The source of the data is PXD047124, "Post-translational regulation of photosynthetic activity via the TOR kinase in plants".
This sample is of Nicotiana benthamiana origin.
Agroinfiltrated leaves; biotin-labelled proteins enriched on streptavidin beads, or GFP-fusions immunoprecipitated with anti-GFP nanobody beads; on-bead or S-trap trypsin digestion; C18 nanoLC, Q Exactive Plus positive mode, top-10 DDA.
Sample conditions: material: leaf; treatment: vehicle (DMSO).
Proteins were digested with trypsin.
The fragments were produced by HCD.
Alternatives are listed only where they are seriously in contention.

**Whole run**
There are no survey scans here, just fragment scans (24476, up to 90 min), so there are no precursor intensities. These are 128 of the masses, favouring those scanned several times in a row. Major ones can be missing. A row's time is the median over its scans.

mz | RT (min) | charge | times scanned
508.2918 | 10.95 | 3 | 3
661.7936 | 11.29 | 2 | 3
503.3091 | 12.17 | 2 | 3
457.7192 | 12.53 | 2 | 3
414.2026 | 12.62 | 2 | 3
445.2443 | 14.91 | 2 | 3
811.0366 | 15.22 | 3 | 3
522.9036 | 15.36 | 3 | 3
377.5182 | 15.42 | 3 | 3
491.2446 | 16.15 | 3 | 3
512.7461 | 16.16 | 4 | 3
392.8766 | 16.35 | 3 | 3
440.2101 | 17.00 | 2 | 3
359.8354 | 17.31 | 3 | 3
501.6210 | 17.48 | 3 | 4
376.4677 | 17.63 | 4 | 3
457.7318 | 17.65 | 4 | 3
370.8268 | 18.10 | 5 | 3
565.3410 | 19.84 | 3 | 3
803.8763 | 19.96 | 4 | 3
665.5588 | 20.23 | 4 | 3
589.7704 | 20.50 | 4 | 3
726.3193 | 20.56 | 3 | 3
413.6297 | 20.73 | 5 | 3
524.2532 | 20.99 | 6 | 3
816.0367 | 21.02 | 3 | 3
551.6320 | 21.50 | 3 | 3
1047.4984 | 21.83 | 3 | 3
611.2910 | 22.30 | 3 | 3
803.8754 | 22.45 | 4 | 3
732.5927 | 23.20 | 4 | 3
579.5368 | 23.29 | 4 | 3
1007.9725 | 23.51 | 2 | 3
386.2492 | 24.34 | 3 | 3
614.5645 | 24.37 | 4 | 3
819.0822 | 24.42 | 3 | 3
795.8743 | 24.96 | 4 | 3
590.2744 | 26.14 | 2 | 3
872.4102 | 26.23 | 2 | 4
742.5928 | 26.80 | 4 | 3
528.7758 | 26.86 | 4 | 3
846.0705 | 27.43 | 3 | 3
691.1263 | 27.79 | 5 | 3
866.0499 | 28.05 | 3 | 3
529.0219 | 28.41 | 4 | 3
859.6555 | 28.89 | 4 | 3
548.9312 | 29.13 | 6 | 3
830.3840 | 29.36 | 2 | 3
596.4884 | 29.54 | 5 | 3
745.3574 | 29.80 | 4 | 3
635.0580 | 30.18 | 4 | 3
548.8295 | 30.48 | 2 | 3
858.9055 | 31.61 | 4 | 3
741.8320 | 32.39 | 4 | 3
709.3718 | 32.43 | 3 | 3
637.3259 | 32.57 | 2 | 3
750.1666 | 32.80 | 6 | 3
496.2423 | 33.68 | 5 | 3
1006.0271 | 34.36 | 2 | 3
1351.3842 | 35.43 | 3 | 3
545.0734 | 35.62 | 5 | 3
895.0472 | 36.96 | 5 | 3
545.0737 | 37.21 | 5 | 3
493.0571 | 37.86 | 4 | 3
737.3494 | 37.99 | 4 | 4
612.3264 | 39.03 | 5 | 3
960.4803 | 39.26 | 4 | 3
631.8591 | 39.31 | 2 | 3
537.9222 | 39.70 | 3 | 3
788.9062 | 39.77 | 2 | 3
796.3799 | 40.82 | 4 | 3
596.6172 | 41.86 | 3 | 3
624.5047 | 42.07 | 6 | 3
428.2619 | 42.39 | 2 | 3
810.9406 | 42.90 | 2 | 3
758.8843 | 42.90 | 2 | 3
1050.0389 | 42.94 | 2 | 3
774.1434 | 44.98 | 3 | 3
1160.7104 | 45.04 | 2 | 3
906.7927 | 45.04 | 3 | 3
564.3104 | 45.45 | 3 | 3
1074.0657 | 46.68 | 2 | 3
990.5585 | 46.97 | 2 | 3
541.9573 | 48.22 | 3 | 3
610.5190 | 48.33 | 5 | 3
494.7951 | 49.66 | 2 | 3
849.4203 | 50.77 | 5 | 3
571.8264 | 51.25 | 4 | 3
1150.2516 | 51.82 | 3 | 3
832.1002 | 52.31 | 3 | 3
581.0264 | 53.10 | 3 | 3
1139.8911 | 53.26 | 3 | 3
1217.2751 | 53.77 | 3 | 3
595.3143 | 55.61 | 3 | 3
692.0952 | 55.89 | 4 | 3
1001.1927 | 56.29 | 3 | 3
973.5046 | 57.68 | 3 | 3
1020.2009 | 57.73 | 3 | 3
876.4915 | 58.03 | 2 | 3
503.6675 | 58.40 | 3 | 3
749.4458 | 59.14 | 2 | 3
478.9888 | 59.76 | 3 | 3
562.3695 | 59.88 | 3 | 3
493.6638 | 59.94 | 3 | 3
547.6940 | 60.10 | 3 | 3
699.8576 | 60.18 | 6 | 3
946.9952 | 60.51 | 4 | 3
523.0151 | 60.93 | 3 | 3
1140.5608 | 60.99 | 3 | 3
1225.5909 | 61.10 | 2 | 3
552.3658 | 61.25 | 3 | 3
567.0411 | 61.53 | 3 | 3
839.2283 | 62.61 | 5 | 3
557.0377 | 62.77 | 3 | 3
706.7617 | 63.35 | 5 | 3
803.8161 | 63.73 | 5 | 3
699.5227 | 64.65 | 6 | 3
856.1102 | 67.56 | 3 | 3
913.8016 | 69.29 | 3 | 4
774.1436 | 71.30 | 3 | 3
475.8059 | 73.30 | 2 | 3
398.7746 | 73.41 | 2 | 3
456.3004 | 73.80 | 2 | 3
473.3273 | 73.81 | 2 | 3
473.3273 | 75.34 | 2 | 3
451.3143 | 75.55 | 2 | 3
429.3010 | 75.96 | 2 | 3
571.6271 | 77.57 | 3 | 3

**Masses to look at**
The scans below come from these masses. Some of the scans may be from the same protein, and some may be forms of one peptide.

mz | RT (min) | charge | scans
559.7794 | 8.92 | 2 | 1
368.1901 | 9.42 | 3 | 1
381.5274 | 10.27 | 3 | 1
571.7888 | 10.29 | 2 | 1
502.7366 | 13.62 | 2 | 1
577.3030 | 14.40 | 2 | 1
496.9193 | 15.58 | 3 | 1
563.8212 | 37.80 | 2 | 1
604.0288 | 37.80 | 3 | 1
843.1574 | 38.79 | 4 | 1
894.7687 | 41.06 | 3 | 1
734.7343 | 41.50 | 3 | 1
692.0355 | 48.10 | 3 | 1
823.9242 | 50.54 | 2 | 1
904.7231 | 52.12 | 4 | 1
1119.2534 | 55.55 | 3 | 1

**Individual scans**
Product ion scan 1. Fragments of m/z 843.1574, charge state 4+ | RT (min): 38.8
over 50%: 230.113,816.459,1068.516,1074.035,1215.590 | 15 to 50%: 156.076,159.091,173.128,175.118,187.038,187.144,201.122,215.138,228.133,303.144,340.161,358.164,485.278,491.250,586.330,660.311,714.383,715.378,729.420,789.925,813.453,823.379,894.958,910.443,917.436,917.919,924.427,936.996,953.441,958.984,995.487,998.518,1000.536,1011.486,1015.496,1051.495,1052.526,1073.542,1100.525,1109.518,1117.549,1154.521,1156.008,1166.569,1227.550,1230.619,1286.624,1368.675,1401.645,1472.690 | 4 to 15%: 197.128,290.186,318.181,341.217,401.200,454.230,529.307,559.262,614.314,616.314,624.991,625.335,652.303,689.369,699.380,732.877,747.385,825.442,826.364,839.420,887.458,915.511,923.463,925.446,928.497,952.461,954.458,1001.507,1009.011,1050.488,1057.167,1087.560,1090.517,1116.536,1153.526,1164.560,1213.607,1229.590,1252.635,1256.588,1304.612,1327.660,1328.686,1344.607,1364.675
Best candidate: VTTGDGRSLISYNVAPAHWSFGQTYTGAQFH isolated at M+1, probability 0.95; or VTTGDGRSLISYN(deam)VAPAHWSFGQTYTGAQFH, probability 0.05
From: Expansin (LOC104240826, A0A1U7XSW7, Nicotiana sylvestris)
Peak assignments (best match):
156.076 → y1
303.144 → y2
559.262 → y5
660.311 → y6
823.379 → y7
924.427 → y8
1109.518 → y10
1256.588 → y11
917.919 → y16^2+
953.441 → y17^2+
1090.517 → y30^3+
201.122 → b2
887.458 → b9
1000.536 → b10
1087.560 → b11
1364.675 → b13
1051.495 → y19-17^2+
173.128 → a2
159.091 → imm. W

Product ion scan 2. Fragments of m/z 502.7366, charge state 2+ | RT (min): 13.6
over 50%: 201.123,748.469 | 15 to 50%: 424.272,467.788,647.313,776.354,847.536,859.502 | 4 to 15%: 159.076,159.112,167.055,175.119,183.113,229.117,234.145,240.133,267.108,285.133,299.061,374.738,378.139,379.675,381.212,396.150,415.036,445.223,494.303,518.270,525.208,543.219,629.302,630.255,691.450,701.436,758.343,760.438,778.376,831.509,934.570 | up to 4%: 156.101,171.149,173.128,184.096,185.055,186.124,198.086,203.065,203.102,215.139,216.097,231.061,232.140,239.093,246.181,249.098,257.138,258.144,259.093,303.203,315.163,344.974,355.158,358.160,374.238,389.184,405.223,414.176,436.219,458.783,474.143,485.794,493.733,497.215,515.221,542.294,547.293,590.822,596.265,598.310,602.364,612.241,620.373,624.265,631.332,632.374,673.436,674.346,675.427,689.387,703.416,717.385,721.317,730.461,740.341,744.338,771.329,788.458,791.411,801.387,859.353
Best candidate: DLEEHFSK, probability 0.99
From: Serine/arginine-rich splicing factor SR45a isoform X1 (LOC104235904, A0A1U7XM63, Nicotiana sylvestris)
Peak assignments:
234.145 → y2
381.212 → y3
518.270 → y4
647.313 → y5
776.354 → y6
445.223 → y7^2+
229.117 → b2
358.160 → b3
624.265 → b5
771.329 → b6
629.302 → y5-18
758.343 → y6-18
379.675 → y6-18^2+
436.219 → y7-18^2+
201.123 → a2
596.265 → a5
493.733 → precursor-18^2+
378.139 → internal EEH-18
396.150 → internal EEH
414.176 → internal EHF
543.219 → internal EEHF

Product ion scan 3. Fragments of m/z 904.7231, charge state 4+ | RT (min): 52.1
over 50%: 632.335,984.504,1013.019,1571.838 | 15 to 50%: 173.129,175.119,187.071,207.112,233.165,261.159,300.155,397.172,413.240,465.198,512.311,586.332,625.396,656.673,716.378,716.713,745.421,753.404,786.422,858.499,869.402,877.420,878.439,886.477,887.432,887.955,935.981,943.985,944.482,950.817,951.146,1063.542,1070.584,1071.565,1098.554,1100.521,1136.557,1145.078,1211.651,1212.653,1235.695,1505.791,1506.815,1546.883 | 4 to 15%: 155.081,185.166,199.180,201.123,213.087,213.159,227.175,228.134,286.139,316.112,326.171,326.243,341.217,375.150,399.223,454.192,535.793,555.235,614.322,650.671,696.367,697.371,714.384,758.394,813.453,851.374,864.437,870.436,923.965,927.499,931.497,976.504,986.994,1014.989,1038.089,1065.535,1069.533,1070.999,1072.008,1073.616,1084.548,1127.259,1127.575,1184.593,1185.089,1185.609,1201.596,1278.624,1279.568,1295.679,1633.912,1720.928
Best candidate: ADLLVLLSDVDGLYTGPPSDPQSELIHTYVKEK isolated at M+3, probability 0.90
From: Delta-1-pyrroline-5-carboxylate synthase (LOC107797411, A0A1S4AGF4, Nicotiana tabacum)
Peak assignments:
1571.838 → y13
786.422 → y13^2+
935.981 → y16^2+
984.504 → y17^2+
656.673 → y17^3+
1013.019 → y18^2+
1063.542 → y19^2+
1145.078 → y20^2+
187.071 → b2
300.155 → b3
413.240 → b4
512.311 → b5
625.396 → b6
1211.651 → b12
886.477 → y7-18
878.439 → y15-18^2+
1136.557 → y20-17^2+
1278.624 → y23-18^2+
286.139 → internal DGL
326.243 → internal LLV
397.172 → internal PPSD
1212.653 → b12 iso1

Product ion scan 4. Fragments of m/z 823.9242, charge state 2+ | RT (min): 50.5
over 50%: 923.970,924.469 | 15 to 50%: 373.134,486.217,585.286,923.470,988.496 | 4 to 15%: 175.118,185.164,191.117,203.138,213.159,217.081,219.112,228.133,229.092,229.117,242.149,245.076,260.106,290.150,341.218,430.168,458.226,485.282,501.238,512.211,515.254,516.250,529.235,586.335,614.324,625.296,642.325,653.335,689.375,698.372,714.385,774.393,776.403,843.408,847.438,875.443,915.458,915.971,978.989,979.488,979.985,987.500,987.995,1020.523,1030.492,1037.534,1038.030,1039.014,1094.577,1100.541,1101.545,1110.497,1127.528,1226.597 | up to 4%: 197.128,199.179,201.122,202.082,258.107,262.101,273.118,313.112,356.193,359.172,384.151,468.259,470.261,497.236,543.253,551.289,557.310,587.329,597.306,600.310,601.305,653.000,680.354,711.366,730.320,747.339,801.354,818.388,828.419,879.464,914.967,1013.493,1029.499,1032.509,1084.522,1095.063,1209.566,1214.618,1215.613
Best candidate: DEQLVISNNNVFAAL, probability 0.99
From: Eukaryotic translation initiation factor 3 subunit J-A-like (LOC104231997, A0A1U7X149, Nicotiana sylvestris)
Peak assignments:
203.138 → y2
245.076 → b2
373.134 → b3
486.217 → b4
585.286 → b5
698.372 → b6
1013.493 → b9
1127.528 → b10
1226.597 → b11
680.354 → b6-18
1110.497 → b10-17
1209.566 → b11-17
217.081 → a2
458.226 → a4

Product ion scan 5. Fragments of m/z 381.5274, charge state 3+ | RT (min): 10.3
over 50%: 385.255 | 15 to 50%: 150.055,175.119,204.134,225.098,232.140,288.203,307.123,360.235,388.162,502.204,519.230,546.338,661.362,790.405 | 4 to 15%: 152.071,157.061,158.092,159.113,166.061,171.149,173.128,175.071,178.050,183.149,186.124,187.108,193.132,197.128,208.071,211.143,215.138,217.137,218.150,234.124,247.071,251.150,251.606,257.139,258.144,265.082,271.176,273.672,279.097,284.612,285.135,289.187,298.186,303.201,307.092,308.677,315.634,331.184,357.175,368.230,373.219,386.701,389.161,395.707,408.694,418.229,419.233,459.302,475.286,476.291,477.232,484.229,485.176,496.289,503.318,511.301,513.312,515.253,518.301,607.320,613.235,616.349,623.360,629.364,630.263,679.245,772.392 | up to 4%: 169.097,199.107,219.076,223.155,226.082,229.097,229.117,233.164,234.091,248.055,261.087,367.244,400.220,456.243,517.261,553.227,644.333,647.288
Best candidate: SHYNQQPLR, probability 0.99
From: Eukaryotic translation initiation factor 3 subunit J-A-like (LOC104231997, A0A1U7X149, Nicotiana sylvestris)
Peak assignments:
175.119 → y1
288.203 → y2
385.255 → y3
193.132 → y3^2+
513.312 → y4
225.098 → b2
388.162 → b3
502.204 → b4
251.606 → b4^2+
630.263 → b5
315.634 → b5^2+
158.092 → y1-17
271.176 → y2-17
367.244 → y3-18
368.230 → y3-17
496.289 → y4-17
485.176 → b4-17
613.235 → b5-17
307.123 → b5-17^2+

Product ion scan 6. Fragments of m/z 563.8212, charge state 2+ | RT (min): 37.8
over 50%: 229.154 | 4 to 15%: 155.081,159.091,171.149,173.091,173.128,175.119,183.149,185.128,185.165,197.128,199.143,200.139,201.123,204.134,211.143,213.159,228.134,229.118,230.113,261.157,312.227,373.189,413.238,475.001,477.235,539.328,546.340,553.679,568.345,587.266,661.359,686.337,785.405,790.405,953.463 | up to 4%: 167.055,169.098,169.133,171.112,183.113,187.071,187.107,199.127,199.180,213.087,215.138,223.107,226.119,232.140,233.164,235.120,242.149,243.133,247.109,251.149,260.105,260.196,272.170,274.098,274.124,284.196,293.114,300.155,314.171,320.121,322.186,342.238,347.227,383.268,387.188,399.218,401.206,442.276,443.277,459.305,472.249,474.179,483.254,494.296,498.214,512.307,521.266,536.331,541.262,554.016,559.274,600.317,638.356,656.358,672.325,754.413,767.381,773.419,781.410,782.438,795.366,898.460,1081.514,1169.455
Best candidate: VVIAESGELPL, probability 0.99
From: Peptidyl-prolyl cis-trans isomerase (LOC104233755, A0A1U7X022, Nicotiana sylvestris)
Peak assignments:
229.154 → y2
342.238 → y3
199.143 → b2
312.227 → b3
383.268 → b4
512.307 → b5
656.358 → b7
785.405 → b8
211.143 → y2-18
494.296 → b5-18
171.149 → a2
284.196 → internal VIA
300.155 → internal GEL
314.171 → internal IAE
387.188 → internal SGEL
413.238 → internal VIAE

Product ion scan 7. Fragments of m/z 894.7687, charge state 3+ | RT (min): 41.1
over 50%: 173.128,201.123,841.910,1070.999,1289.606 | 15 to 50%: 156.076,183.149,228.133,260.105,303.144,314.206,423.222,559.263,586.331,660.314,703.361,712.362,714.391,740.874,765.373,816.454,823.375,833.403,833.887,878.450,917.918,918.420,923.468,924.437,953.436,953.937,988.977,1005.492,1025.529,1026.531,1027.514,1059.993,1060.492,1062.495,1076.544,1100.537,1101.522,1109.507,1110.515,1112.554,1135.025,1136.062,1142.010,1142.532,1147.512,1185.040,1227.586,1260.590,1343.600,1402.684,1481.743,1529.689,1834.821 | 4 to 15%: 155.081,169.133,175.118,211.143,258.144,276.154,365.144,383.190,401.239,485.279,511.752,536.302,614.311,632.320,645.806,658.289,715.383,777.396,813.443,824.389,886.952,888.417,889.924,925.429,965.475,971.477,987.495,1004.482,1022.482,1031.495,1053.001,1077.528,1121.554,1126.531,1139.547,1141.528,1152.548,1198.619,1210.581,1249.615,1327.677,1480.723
Best candidate: SLISYNVAPAHWSFGQTYTGAQFH, probability 0.90
From: Expansin (LOC104240826, A0A1U7XSW7, Nicotiana sylvestris)
Peak assignments:
156.076 → y1
303.144 → y2
559.263 → y5
660.314 → y6
823.375 → y7
1109.507 → y10
1343.600 → y12
1529.689 → y13
1834.821 → y16
917.918 → y16^2+
953.436 → y17^2+
1059.993 → y19^2+
1141.528 → y20^2+
1185.040 → y21^2+
201.123 → b2
314.206 → b3
401.239 → b4
1126.531 → b21^2+
1289.606 → y23-17^2+
173.128 → a2
365.144 → internal SYN
918.420 → y16^2+ iso1
953.937 → y17^2+ iso1
1060.492 → y19^2+ iso1
1110.515 → y10 iso1

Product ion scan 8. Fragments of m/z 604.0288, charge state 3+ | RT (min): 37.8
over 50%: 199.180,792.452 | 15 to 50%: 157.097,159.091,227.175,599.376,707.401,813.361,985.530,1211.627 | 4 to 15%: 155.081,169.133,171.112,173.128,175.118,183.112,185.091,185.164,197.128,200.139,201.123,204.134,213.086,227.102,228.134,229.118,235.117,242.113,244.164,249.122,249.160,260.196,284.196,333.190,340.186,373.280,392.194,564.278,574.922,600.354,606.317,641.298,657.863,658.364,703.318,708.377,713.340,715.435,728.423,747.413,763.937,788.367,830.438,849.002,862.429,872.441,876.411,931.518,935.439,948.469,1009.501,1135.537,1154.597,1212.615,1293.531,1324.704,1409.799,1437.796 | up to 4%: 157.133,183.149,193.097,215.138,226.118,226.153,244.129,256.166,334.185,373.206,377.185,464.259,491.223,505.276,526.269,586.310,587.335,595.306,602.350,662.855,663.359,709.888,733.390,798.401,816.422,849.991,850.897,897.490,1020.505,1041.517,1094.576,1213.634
Best candidate: LIGLVTSREEIPELLK, probability 0.99
From: Delta-1-pyrroline-5-carboxylate synthase (LOC107797411, A0A1S4AGF4, Nicotiana tabacum)
Peak assignments:
260.196 → y2
373.280 → y3
599.376 → y5
657.863 → y11^2+
707.401 → y12^2+
763.937 → y13^2+
792.452 → y14^2+
849.002 → y15^2+
227.175 → b2
284.196 → b3
1437.796 → b13
199.180 → a2
1409.799 → a13
340.186 → internal EIP
658.364 → y11^2+ iso1

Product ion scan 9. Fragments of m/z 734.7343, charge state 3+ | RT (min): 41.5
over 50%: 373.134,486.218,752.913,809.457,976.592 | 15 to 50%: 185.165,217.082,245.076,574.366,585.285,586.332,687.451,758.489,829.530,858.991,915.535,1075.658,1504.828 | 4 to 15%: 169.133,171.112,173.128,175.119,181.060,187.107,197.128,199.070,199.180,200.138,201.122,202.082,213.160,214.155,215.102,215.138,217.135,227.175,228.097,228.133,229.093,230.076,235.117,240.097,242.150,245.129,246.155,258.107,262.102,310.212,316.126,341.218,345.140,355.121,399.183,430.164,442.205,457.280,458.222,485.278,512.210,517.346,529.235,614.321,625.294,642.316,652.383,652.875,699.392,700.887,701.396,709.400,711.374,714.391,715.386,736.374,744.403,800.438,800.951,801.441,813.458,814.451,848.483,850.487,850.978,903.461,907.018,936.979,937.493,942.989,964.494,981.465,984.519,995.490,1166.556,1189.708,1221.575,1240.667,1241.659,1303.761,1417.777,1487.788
Compared with scan 4, this peptide measures about 555.35 Da heavier. Recurring here: that scan's b2, b3, b4 and b5. Moved by the same mass: scan 4's y2 to 758.489 (y7 here).
Best candidate: DEQLVISNNNVFAALGTLRK, probability 0.99
From: Eukaryotic translation initiation factor 3 subunit J-A-like (LOC104231997, A0A1U7X149, Nicotiana sylvestris)
Peak assignments:
517.346 → y4
574.366 → y5
687.451 → y6
758.489 → y7
829.530 → y8
976.592 → y9
1075.658 → y10
1189.708 → y11
1303.761 → y12
652.383 → y12^2+
1417.777 → y13
709.400 → y13^2+
1504.828 → y14
752.913 → y14^2+
809.457 → y15^2+
858.991 → y16^2+
915.535 → y17^2+
245.076 → b2
373.134 → b3
486.218 → b4
585.285 → b5
200.138 → y3-17^2+
700.887 → y13-17^2+
1487.788 → y14-17
744.403 → y14-17^2+
800.951 → y15-17^2+
850.487 → y16-17^2+
907.018 → y17-17^2+
355.121 → b3-18
995.490 → b9-18
217.082 → a2
345.140 → a3
458.222 → a4
171.112 → internal LG
173.128 → internal IS-28
185.165 → internal LV-28
197.128 → internal TL-18
201.122 → internal IS
202.082 → internal SN
213.160 → internal LV
214.155 → internal QL-28
215.138 → internal TL
229.093 → internal NN
240.097 → internal EQ-18
242.150 → internal QL
258.107 → internal EQ
316.126 → internal SNN
341.218 → internal QLV
442.205 → internal NNNV

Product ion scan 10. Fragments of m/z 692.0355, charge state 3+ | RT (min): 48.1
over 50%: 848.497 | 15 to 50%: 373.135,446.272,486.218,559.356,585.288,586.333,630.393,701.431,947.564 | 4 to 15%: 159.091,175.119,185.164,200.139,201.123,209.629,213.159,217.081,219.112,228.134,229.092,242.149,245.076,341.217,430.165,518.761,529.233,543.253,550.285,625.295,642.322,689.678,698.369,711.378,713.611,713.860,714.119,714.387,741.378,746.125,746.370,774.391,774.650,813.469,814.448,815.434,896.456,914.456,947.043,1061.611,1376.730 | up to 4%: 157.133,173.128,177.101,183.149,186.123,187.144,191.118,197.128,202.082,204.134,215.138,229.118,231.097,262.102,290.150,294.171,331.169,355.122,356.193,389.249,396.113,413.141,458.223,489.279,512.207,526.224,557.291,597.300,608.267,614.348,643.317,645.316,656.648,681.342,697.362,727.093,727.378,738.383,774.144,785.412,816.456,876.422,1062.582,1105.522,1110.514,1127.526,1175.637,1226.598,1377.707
Compared with scan 9, the neutral mass is about 128.10 Da lighter. The peaks in common include that scan's b2, b3, b4 and b5. Moved by the same mass: that scan's y4 to 389.249 (y3 here), y5 to 446.272 (y4 here), y6 to 559.356 (y5 here), y7 to 630.393 (y6 here), y8 to 701.431 (y7 here).
Best candidate: DEQLVISNNNVFAALGTLR, probability 0.99
From: Eukaryotic translation initiation factor 3 subunit J-A-like (LOC104231997, A0A1U7X149, Nicotiana sylvestris)
Peak assignments:
175.119 → y1
389.249 → y3
446.272 → y4
559.356 → y5
630.393 → y6
701.431 → y7
848.497 → y8
947.564 → y9
1061.611 → y10
1376.730 → y13
245.076 → b2
373.135 → b3
486.218 → b4
585.288 → b5
698.369 → b6
1127.526 → b10
1226.598 → b11
186.123 → y3-18^2+
355.122 → b3-18
681.342 → b6-17
1110.514 → b10-17
217.081 → a2
458.223 → a4
557.291 → a5
173.128 → internal IS-28
185.164 → internal LV-28
187.144 → internal TL-28
191.118 → internal FA-28
197.128 → internal TL-18
201.123 → internal IS
202.082 → internal SN
213.159 → internal LV
215.138 → internal TL
219.112 → internal FA
229.092 → internal NN
242.149 → internal QL
290.150 → internal FAA
341.217 → internal QLV
430.165 → internal SNNN

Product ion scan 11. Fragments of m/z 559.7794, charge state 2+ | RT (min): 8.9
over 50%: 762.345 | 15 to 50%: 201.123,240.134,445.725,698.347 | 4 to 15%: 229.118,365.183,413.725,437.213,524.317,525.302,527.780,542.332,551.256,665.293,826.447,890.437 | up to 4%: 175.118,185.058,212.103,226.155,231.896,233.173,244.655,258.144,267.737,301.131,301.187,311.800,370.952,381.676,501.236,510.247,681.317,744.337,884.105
Best candidate: VEKPNGEM(ox)AK, probability 0.99
From: Eukaryotic translation initiation factor 3 subunit J-A-like (LOC104231997, A0A1U7X149, Nicotiana sylvestris)
Peak assignments:
365.183 → y3
551.256 → y5
665.293 → y6
762.345 → y7
381.676 → y7^2+
890.437 → y8
445.725 → y8^2+
510.247 → y9^2+
229.118 → b2
301.187 → y3-64
698.347 → y7-64
744.337 → y7-18
826.447 → y8-64
413.725 → y8-64^2+
437.213 → y8-17^2+
501.236 → y9-18^2+
201.123 → a2
527.780 → precursor-64^2+
212.103 → internal PN
226.155 → internal KP
240.134 → internal EK-18
258.144 → internal EK

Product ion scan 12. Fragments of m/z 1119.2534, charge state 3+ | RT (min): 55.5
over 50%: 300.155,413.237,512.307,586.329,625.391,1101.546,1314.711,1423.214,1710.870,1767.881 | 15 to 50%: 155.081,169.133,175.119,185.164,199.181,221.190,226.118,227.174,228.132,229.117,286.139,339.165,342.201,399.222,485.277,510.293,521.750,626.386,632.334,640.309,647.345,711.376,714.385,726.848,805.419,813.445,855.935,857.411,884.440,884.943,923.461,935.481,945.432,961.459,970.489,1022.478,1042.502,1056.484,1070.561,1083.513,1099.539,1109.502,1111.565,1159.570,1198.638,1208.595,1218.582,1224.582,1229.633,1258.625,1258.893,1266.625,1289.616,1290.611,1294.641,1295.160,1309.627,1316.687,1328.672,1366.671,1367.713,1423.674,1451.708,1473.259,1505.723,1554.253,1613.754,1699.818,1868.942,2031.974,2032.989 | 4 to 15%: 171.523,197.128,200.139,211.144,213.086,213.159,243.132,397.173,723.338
Best candidate: ADLLVLLSDVDGLYTGPPSDPQSELIHTYVK, probability 0.90
From: Delta-1-pyrroline-5-carboxylate synthase (LOC107797411, A0A1S4AGF4, Nicotiana tabacum)
Peak assignments:
510.293 → y4
647.345 → y5
1314.711 → y11
1710.870 → y15
855.935 → y15^2+
1767.881 → y16
884.440 → y16^2+
1868.942 → y17
2031.974 → y18
1101.546 → y20^2+
1208.595 → y22^2+
1309.627 → y24^2+
300.155 → b3
413.237 → b4
512.307 → b5
625.391 → b6
286.139 → internal DGL
339.165 → internal GPPS
342.201 → internal DLL
397.173 → internal PPSD
884.943 → y16^2+ iso1
2032.989 → y18 iso1

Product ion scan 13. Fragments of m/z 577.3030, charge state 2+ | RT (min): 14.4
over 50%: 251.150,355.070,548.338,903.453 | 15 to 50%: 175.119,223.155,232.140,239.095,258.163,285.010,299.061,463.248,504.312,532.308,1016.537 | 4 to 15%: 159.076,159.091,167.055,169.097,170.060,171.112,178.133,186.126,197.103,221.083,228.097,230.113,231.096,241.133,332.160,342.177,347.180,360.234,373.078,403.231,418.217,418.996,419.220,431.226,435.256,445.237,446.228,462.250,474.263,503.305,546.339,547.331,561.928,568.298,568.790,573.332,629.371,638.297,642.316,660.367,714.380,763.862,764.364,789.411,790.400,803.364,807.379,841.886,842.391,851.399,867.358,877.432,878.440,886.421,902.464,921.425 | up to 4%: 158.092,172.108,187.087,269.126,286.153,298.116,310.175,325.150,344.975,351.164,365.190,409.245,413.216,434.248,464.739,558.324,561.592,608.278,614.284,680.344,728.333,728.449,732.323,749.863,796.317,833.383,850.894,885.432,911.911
Best candidate: HLNQ(deam)SVLEGR, probability 0.99
From: a variant or close relative of Serine/arginine-rich splicing factor SR45a isoform X1 (LOC104235904, A0A1U7XM63, Nicotiana sylvestris)
Peak assignments:
175.119 → y1
232.140 → y2
474.263 → y4
573.332 → y5
660.367 → y6
789.411 → y7
903.453 → y8
1016.537 → y9
251.150 → b2
365.190 → b3
158.092 → y1-17
886.421 → y8-17
347.180 → b3-18
332.160 → b6-17^2+
223.155 → a2
568.298 → precursor-18^2+
568.790 → precursor-17^2+

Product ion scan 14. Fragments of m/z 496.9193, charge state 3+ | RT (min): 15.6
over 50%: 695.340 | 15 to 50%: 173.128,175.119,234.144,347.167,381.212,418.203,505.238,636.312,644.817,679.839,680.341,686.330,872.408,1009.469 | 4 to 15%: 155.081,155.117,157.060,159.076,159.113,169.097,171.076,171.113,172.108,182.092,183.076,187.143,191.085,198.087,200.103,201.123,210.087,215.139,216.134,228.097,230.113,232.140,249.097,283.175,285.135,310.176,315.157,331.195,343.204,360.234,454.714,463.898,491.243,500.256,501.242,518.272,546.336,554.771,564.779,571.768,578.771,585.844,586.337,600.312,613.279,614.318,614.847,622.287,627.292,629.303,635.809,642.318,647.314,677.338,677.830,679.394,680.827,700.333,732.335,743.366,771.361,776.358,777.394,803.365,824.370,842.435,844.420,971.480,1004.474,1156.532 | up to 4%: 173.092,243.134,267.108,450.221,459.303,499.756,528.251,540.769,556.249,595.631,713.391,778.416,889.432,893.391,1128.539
Compared with scan 2, the neutral mass is about 484.28 Da heavier. The peaks in common include that scan's y2, y3, y4, y5 and y6. Shifted by that mass: scan 2's b2 to 713.391 (b6 here), b3 to 842.435 (b7 here).
Best candidate: VTQRDLEEHFSK, probability 0.99
From: a variant or close relative of Serine/arginine-rich splicing factor SR45a isoform X1 (LOC104235904, A0A1U7XM63, Nicotiana sylvestris)
Peak assignments:
234.144 → y2
381.212 → y3
518.272 → y4
647.314 → y5
776.358 → y6
889.432 → y7
1004.474 → y8
644.817 → y10^2+
695.340 → y11^2+
463.898 → y11^3+
201.123 → b2
600.312 → b5
713.391 → b6
842.435 → b7
971.480 → b8
554.771 → b9^2+
216.134 → y2-18
500.256 → y4-18
501.242 → y4-17
629.303 → y5-18
315.157 → y5-18^2+
872.408 → y7-17
635.809 → y10-18^2+
686.330 → y11-18^2+
173.128 → a2
491.243 → precursor-17^3+
215.139 → internal LE-28
230.113 → internal TQ
243.134 → internal LE
249.097 → internal EH-18
267.108 → internal EH
285.135 → internal HF

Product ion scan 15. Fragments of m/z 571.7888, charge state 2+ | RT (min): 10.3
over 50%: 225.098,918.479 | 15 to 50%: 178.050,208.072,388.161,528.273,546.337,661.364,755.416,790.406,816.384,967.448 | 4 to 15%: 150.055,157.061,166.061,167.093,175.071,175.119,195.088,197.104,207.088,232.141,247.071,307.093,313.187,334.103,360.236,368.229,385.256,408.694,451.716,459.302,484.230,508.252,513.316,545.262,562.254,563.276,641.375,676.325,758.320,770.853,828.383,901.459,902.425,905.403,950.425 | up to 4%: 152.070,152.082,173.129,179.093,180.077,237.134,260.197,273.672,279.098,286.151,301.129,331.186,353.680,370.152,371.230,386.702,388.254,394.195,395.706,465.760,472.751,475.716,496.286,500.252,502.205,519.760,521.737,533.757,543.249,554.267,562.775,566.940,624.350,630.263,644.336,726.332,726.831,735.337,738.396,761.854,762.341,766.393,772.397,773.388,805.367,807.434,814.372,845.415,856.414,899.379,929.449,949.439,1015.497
The same neutral mass as scan 5, in a different charge state and at about the same time. Shared peaks include that scan's b2, b3, b4, b5, y1, y3 and y4.
Best candidate: SHYNQQPLR, probability 0.99
From: Eukaryotic translation initiation factor 3 subunit J-A-like (LOC104231997, A0A1U7X149, Nicotiana sylvestris)
Peak assignments:
175.119 → y1
385.256 → y3
513.316 → y4
641.375 → y5
755.416 → y6
918.479 → y7
528.273 → y8^2+
225.098 → b2
388.161 → b3
502.205 → b4
630.263 → b5
758.320 → b6
368.229 → y3-17
496.286 → y4-17
624.350 → y5-17
738.396 → y6-17
901.459 → y7-17
519.760 → y8-17^2+
207.088 → b2-18
370.152 → b3-18
197.104 → a2
563.276 → precursor-17^2+
301.129 → internal HY

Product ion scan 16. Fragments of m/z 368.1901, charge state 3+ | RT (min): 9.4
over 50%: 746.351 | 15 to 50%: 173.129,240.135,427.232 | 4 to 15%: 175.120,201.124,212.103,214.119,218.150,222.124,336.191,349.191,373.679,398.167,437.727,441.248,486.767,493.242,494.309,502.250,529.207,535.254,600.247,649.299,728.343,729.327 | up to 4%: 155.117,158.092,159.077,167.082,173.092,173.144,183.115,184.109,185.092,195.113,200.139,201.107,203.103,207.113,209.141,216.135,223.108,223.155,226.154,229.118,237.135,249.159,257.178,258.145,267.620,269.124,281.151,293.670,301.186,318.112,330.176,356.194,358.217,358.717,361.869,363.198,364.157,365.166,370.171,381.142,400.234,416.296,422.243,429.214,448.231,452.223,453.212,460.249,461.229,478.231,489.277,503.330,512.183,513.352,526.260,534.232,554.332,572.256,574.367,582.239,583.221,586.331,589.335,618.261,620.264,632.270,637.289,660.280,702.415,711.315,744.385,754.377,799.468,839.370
Against scan 11, the neutral mass is about 16.00 Da lighter. Recurring here: scan 11's b2. Shifted by that mass, divided by the ion's charge: scan 11's y3 to 349.191, y5 to 535.254, y6 to 649.299, y7 to 746.351, y7^2+ to 373.679.
Best candidate: VEKPNGEMAK, probability 0.99
From: Eukaryotic translation initiation factor 3 subunit J-A-like (LOC104231997, A0A1U7X149, Nicotiana sylvestris)
Peak assignments:
218.150 → y2
349.191 → y3
478.231 → y4
535.254 → y5
649.299 → y6
746.351 → y7
373.679 → y7^2+
437.727 → y8^2+
502.250 → y9^2+
229.118 → b2
754.377 → b7
200.139 → y2-18
632.270 → y6-17
728.343 → y7-18
729.327 → y7-17
365.166 → y7-17^2+
429.214 → y8-17^2+
493.242 → y9-18^2+
201.124 → a2
184.109 → internal PN-28
212.103 → internal PN
226.154 → internal KP
240.135 → internal EK-18
258.145 → internal EK
269.124 → internal PNG
318.112 → internal GEM
398.167 → internal PNGE
529.207 → internal PNGEM
600.247 → internal PNGEMA

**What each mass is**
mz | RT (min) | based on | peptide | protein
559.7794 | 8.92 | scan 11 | VEKPNGEM(ox)AK | Eukaryotic translation initiation factor 3 subunit J-A-like (A0A1U7X149)
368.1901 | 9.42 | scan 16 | VEKPNGEMAK | Eukaryotic translation initiation factor 3 subunit J-A-like (A0A1U7X149)
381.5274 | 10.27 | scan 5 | SHYNQQPLR | Eukaryotic translation initiation factor 3 subunit J-A-like (A0A1U7X149)
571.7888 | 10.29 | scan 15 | SHYNQQPLR | Eukaryotic translation initiation factor 3 subunit J-A-like (A0A1U7X149)
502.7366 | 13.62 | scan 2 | DLEEHFSK | Serine/arginine-rich splicing factor SR45a isoform X1 (A0A1U7XM63)
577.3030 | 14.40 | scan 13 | HLNQ(deam)SVLEGR | a variant or close relative of Serine/arginine-rich splicing factor SR45a isoform X1 (A0A1U7XM63)
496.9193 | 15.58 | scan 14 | VTQRDLEEHFSK | a variant or close relative of Serine/arginine-rich splicing factor SR45a isoform X1 (A0A1U7XM63)
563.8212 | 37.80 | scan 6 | VVIAESGELPL | Peptidyl-prolyl cis-trans isomerase (A0A1U7X022)
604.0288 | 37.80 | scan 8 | LIGLVTSREEIPELLK | Delta-1-pyrroline-5-carboxylate synthase (A0A1S4AGF4)
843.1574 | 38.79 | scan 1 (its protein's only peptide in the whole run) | VTTGDGRSLISYNVAPAHWSFGQTYTGAQFH isolated at M+1 | Expansin (A0A1U7XSW7) (rests on one peptide)
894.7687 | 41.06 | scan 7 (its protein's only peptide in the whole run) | SLISYNVAPAHWSFGQTYTGAQFH | Expansin (A0A1U7XSW7) (rests on one peptide)
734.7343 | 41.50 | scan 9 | DEQLVISNNNVFAALGTLRK | Eukaryotic translation initiation factor 3 subunit J-A-like (A0A1U7X149)
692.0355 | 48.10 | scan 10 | DEQLVISNNNVFAALGTLR | Eukaryotic translation initiation factor 3 subunit J-A-like (A0A1U7X149)
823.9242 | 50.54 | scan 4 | DEQLVISNNNVFAAL | Eukaryotic translation initiation factor 3 subunit J-A-like (A0A1U7X149)
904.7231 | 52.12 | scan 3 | ADLLVLLSDVDGLYTGPPSDPQSELIHTYVKEK isolated at M+3 | Delta-1-pyrroline-5-carboxylate synthase (A0A1S4AGF4)
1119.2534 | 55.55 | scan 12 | ADLLVLLSDVDGLYTGPPSDPQSELIHTYVK | Delta-1-pyrroline-5-carboxylate synthase (A0A1S4AGF4)

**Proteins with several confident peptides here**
- Scans 1 and 7: 2 peptides of Expansin (LOC104240826, A0A1U7XSW7, Nicotiana sylvestris). These scans cover residues 219-249 of its 249 residues.
- Scans 2, 13 and 14: 3 peptides of Serine/arginine-rich splicing factor SR45a isoform X1 (LOC104235904, A0A1U7XM63, Nicotiana sylvestris) or of its close relatives.
- Scans 3, 8 and 12: 3 peptides of Delta-1-pyrroline-5-carboxylate synthase (LOC107797411, A0A1S4AGF4, Nicotiana tabacum). These scans cover residues 193-225 and 468-483 of its 721 residues.
- Scans 4, 5, 9, 10, 11, 15 and 16: 5 peptides of Eukaryotic translation initiation factor 3 subunit J-A-like (LOC104231997, A0A1U7X149, Nicotiana sylvestris). These scans cover residues 9-28, 203-212 and 313-321 of its 321 residues.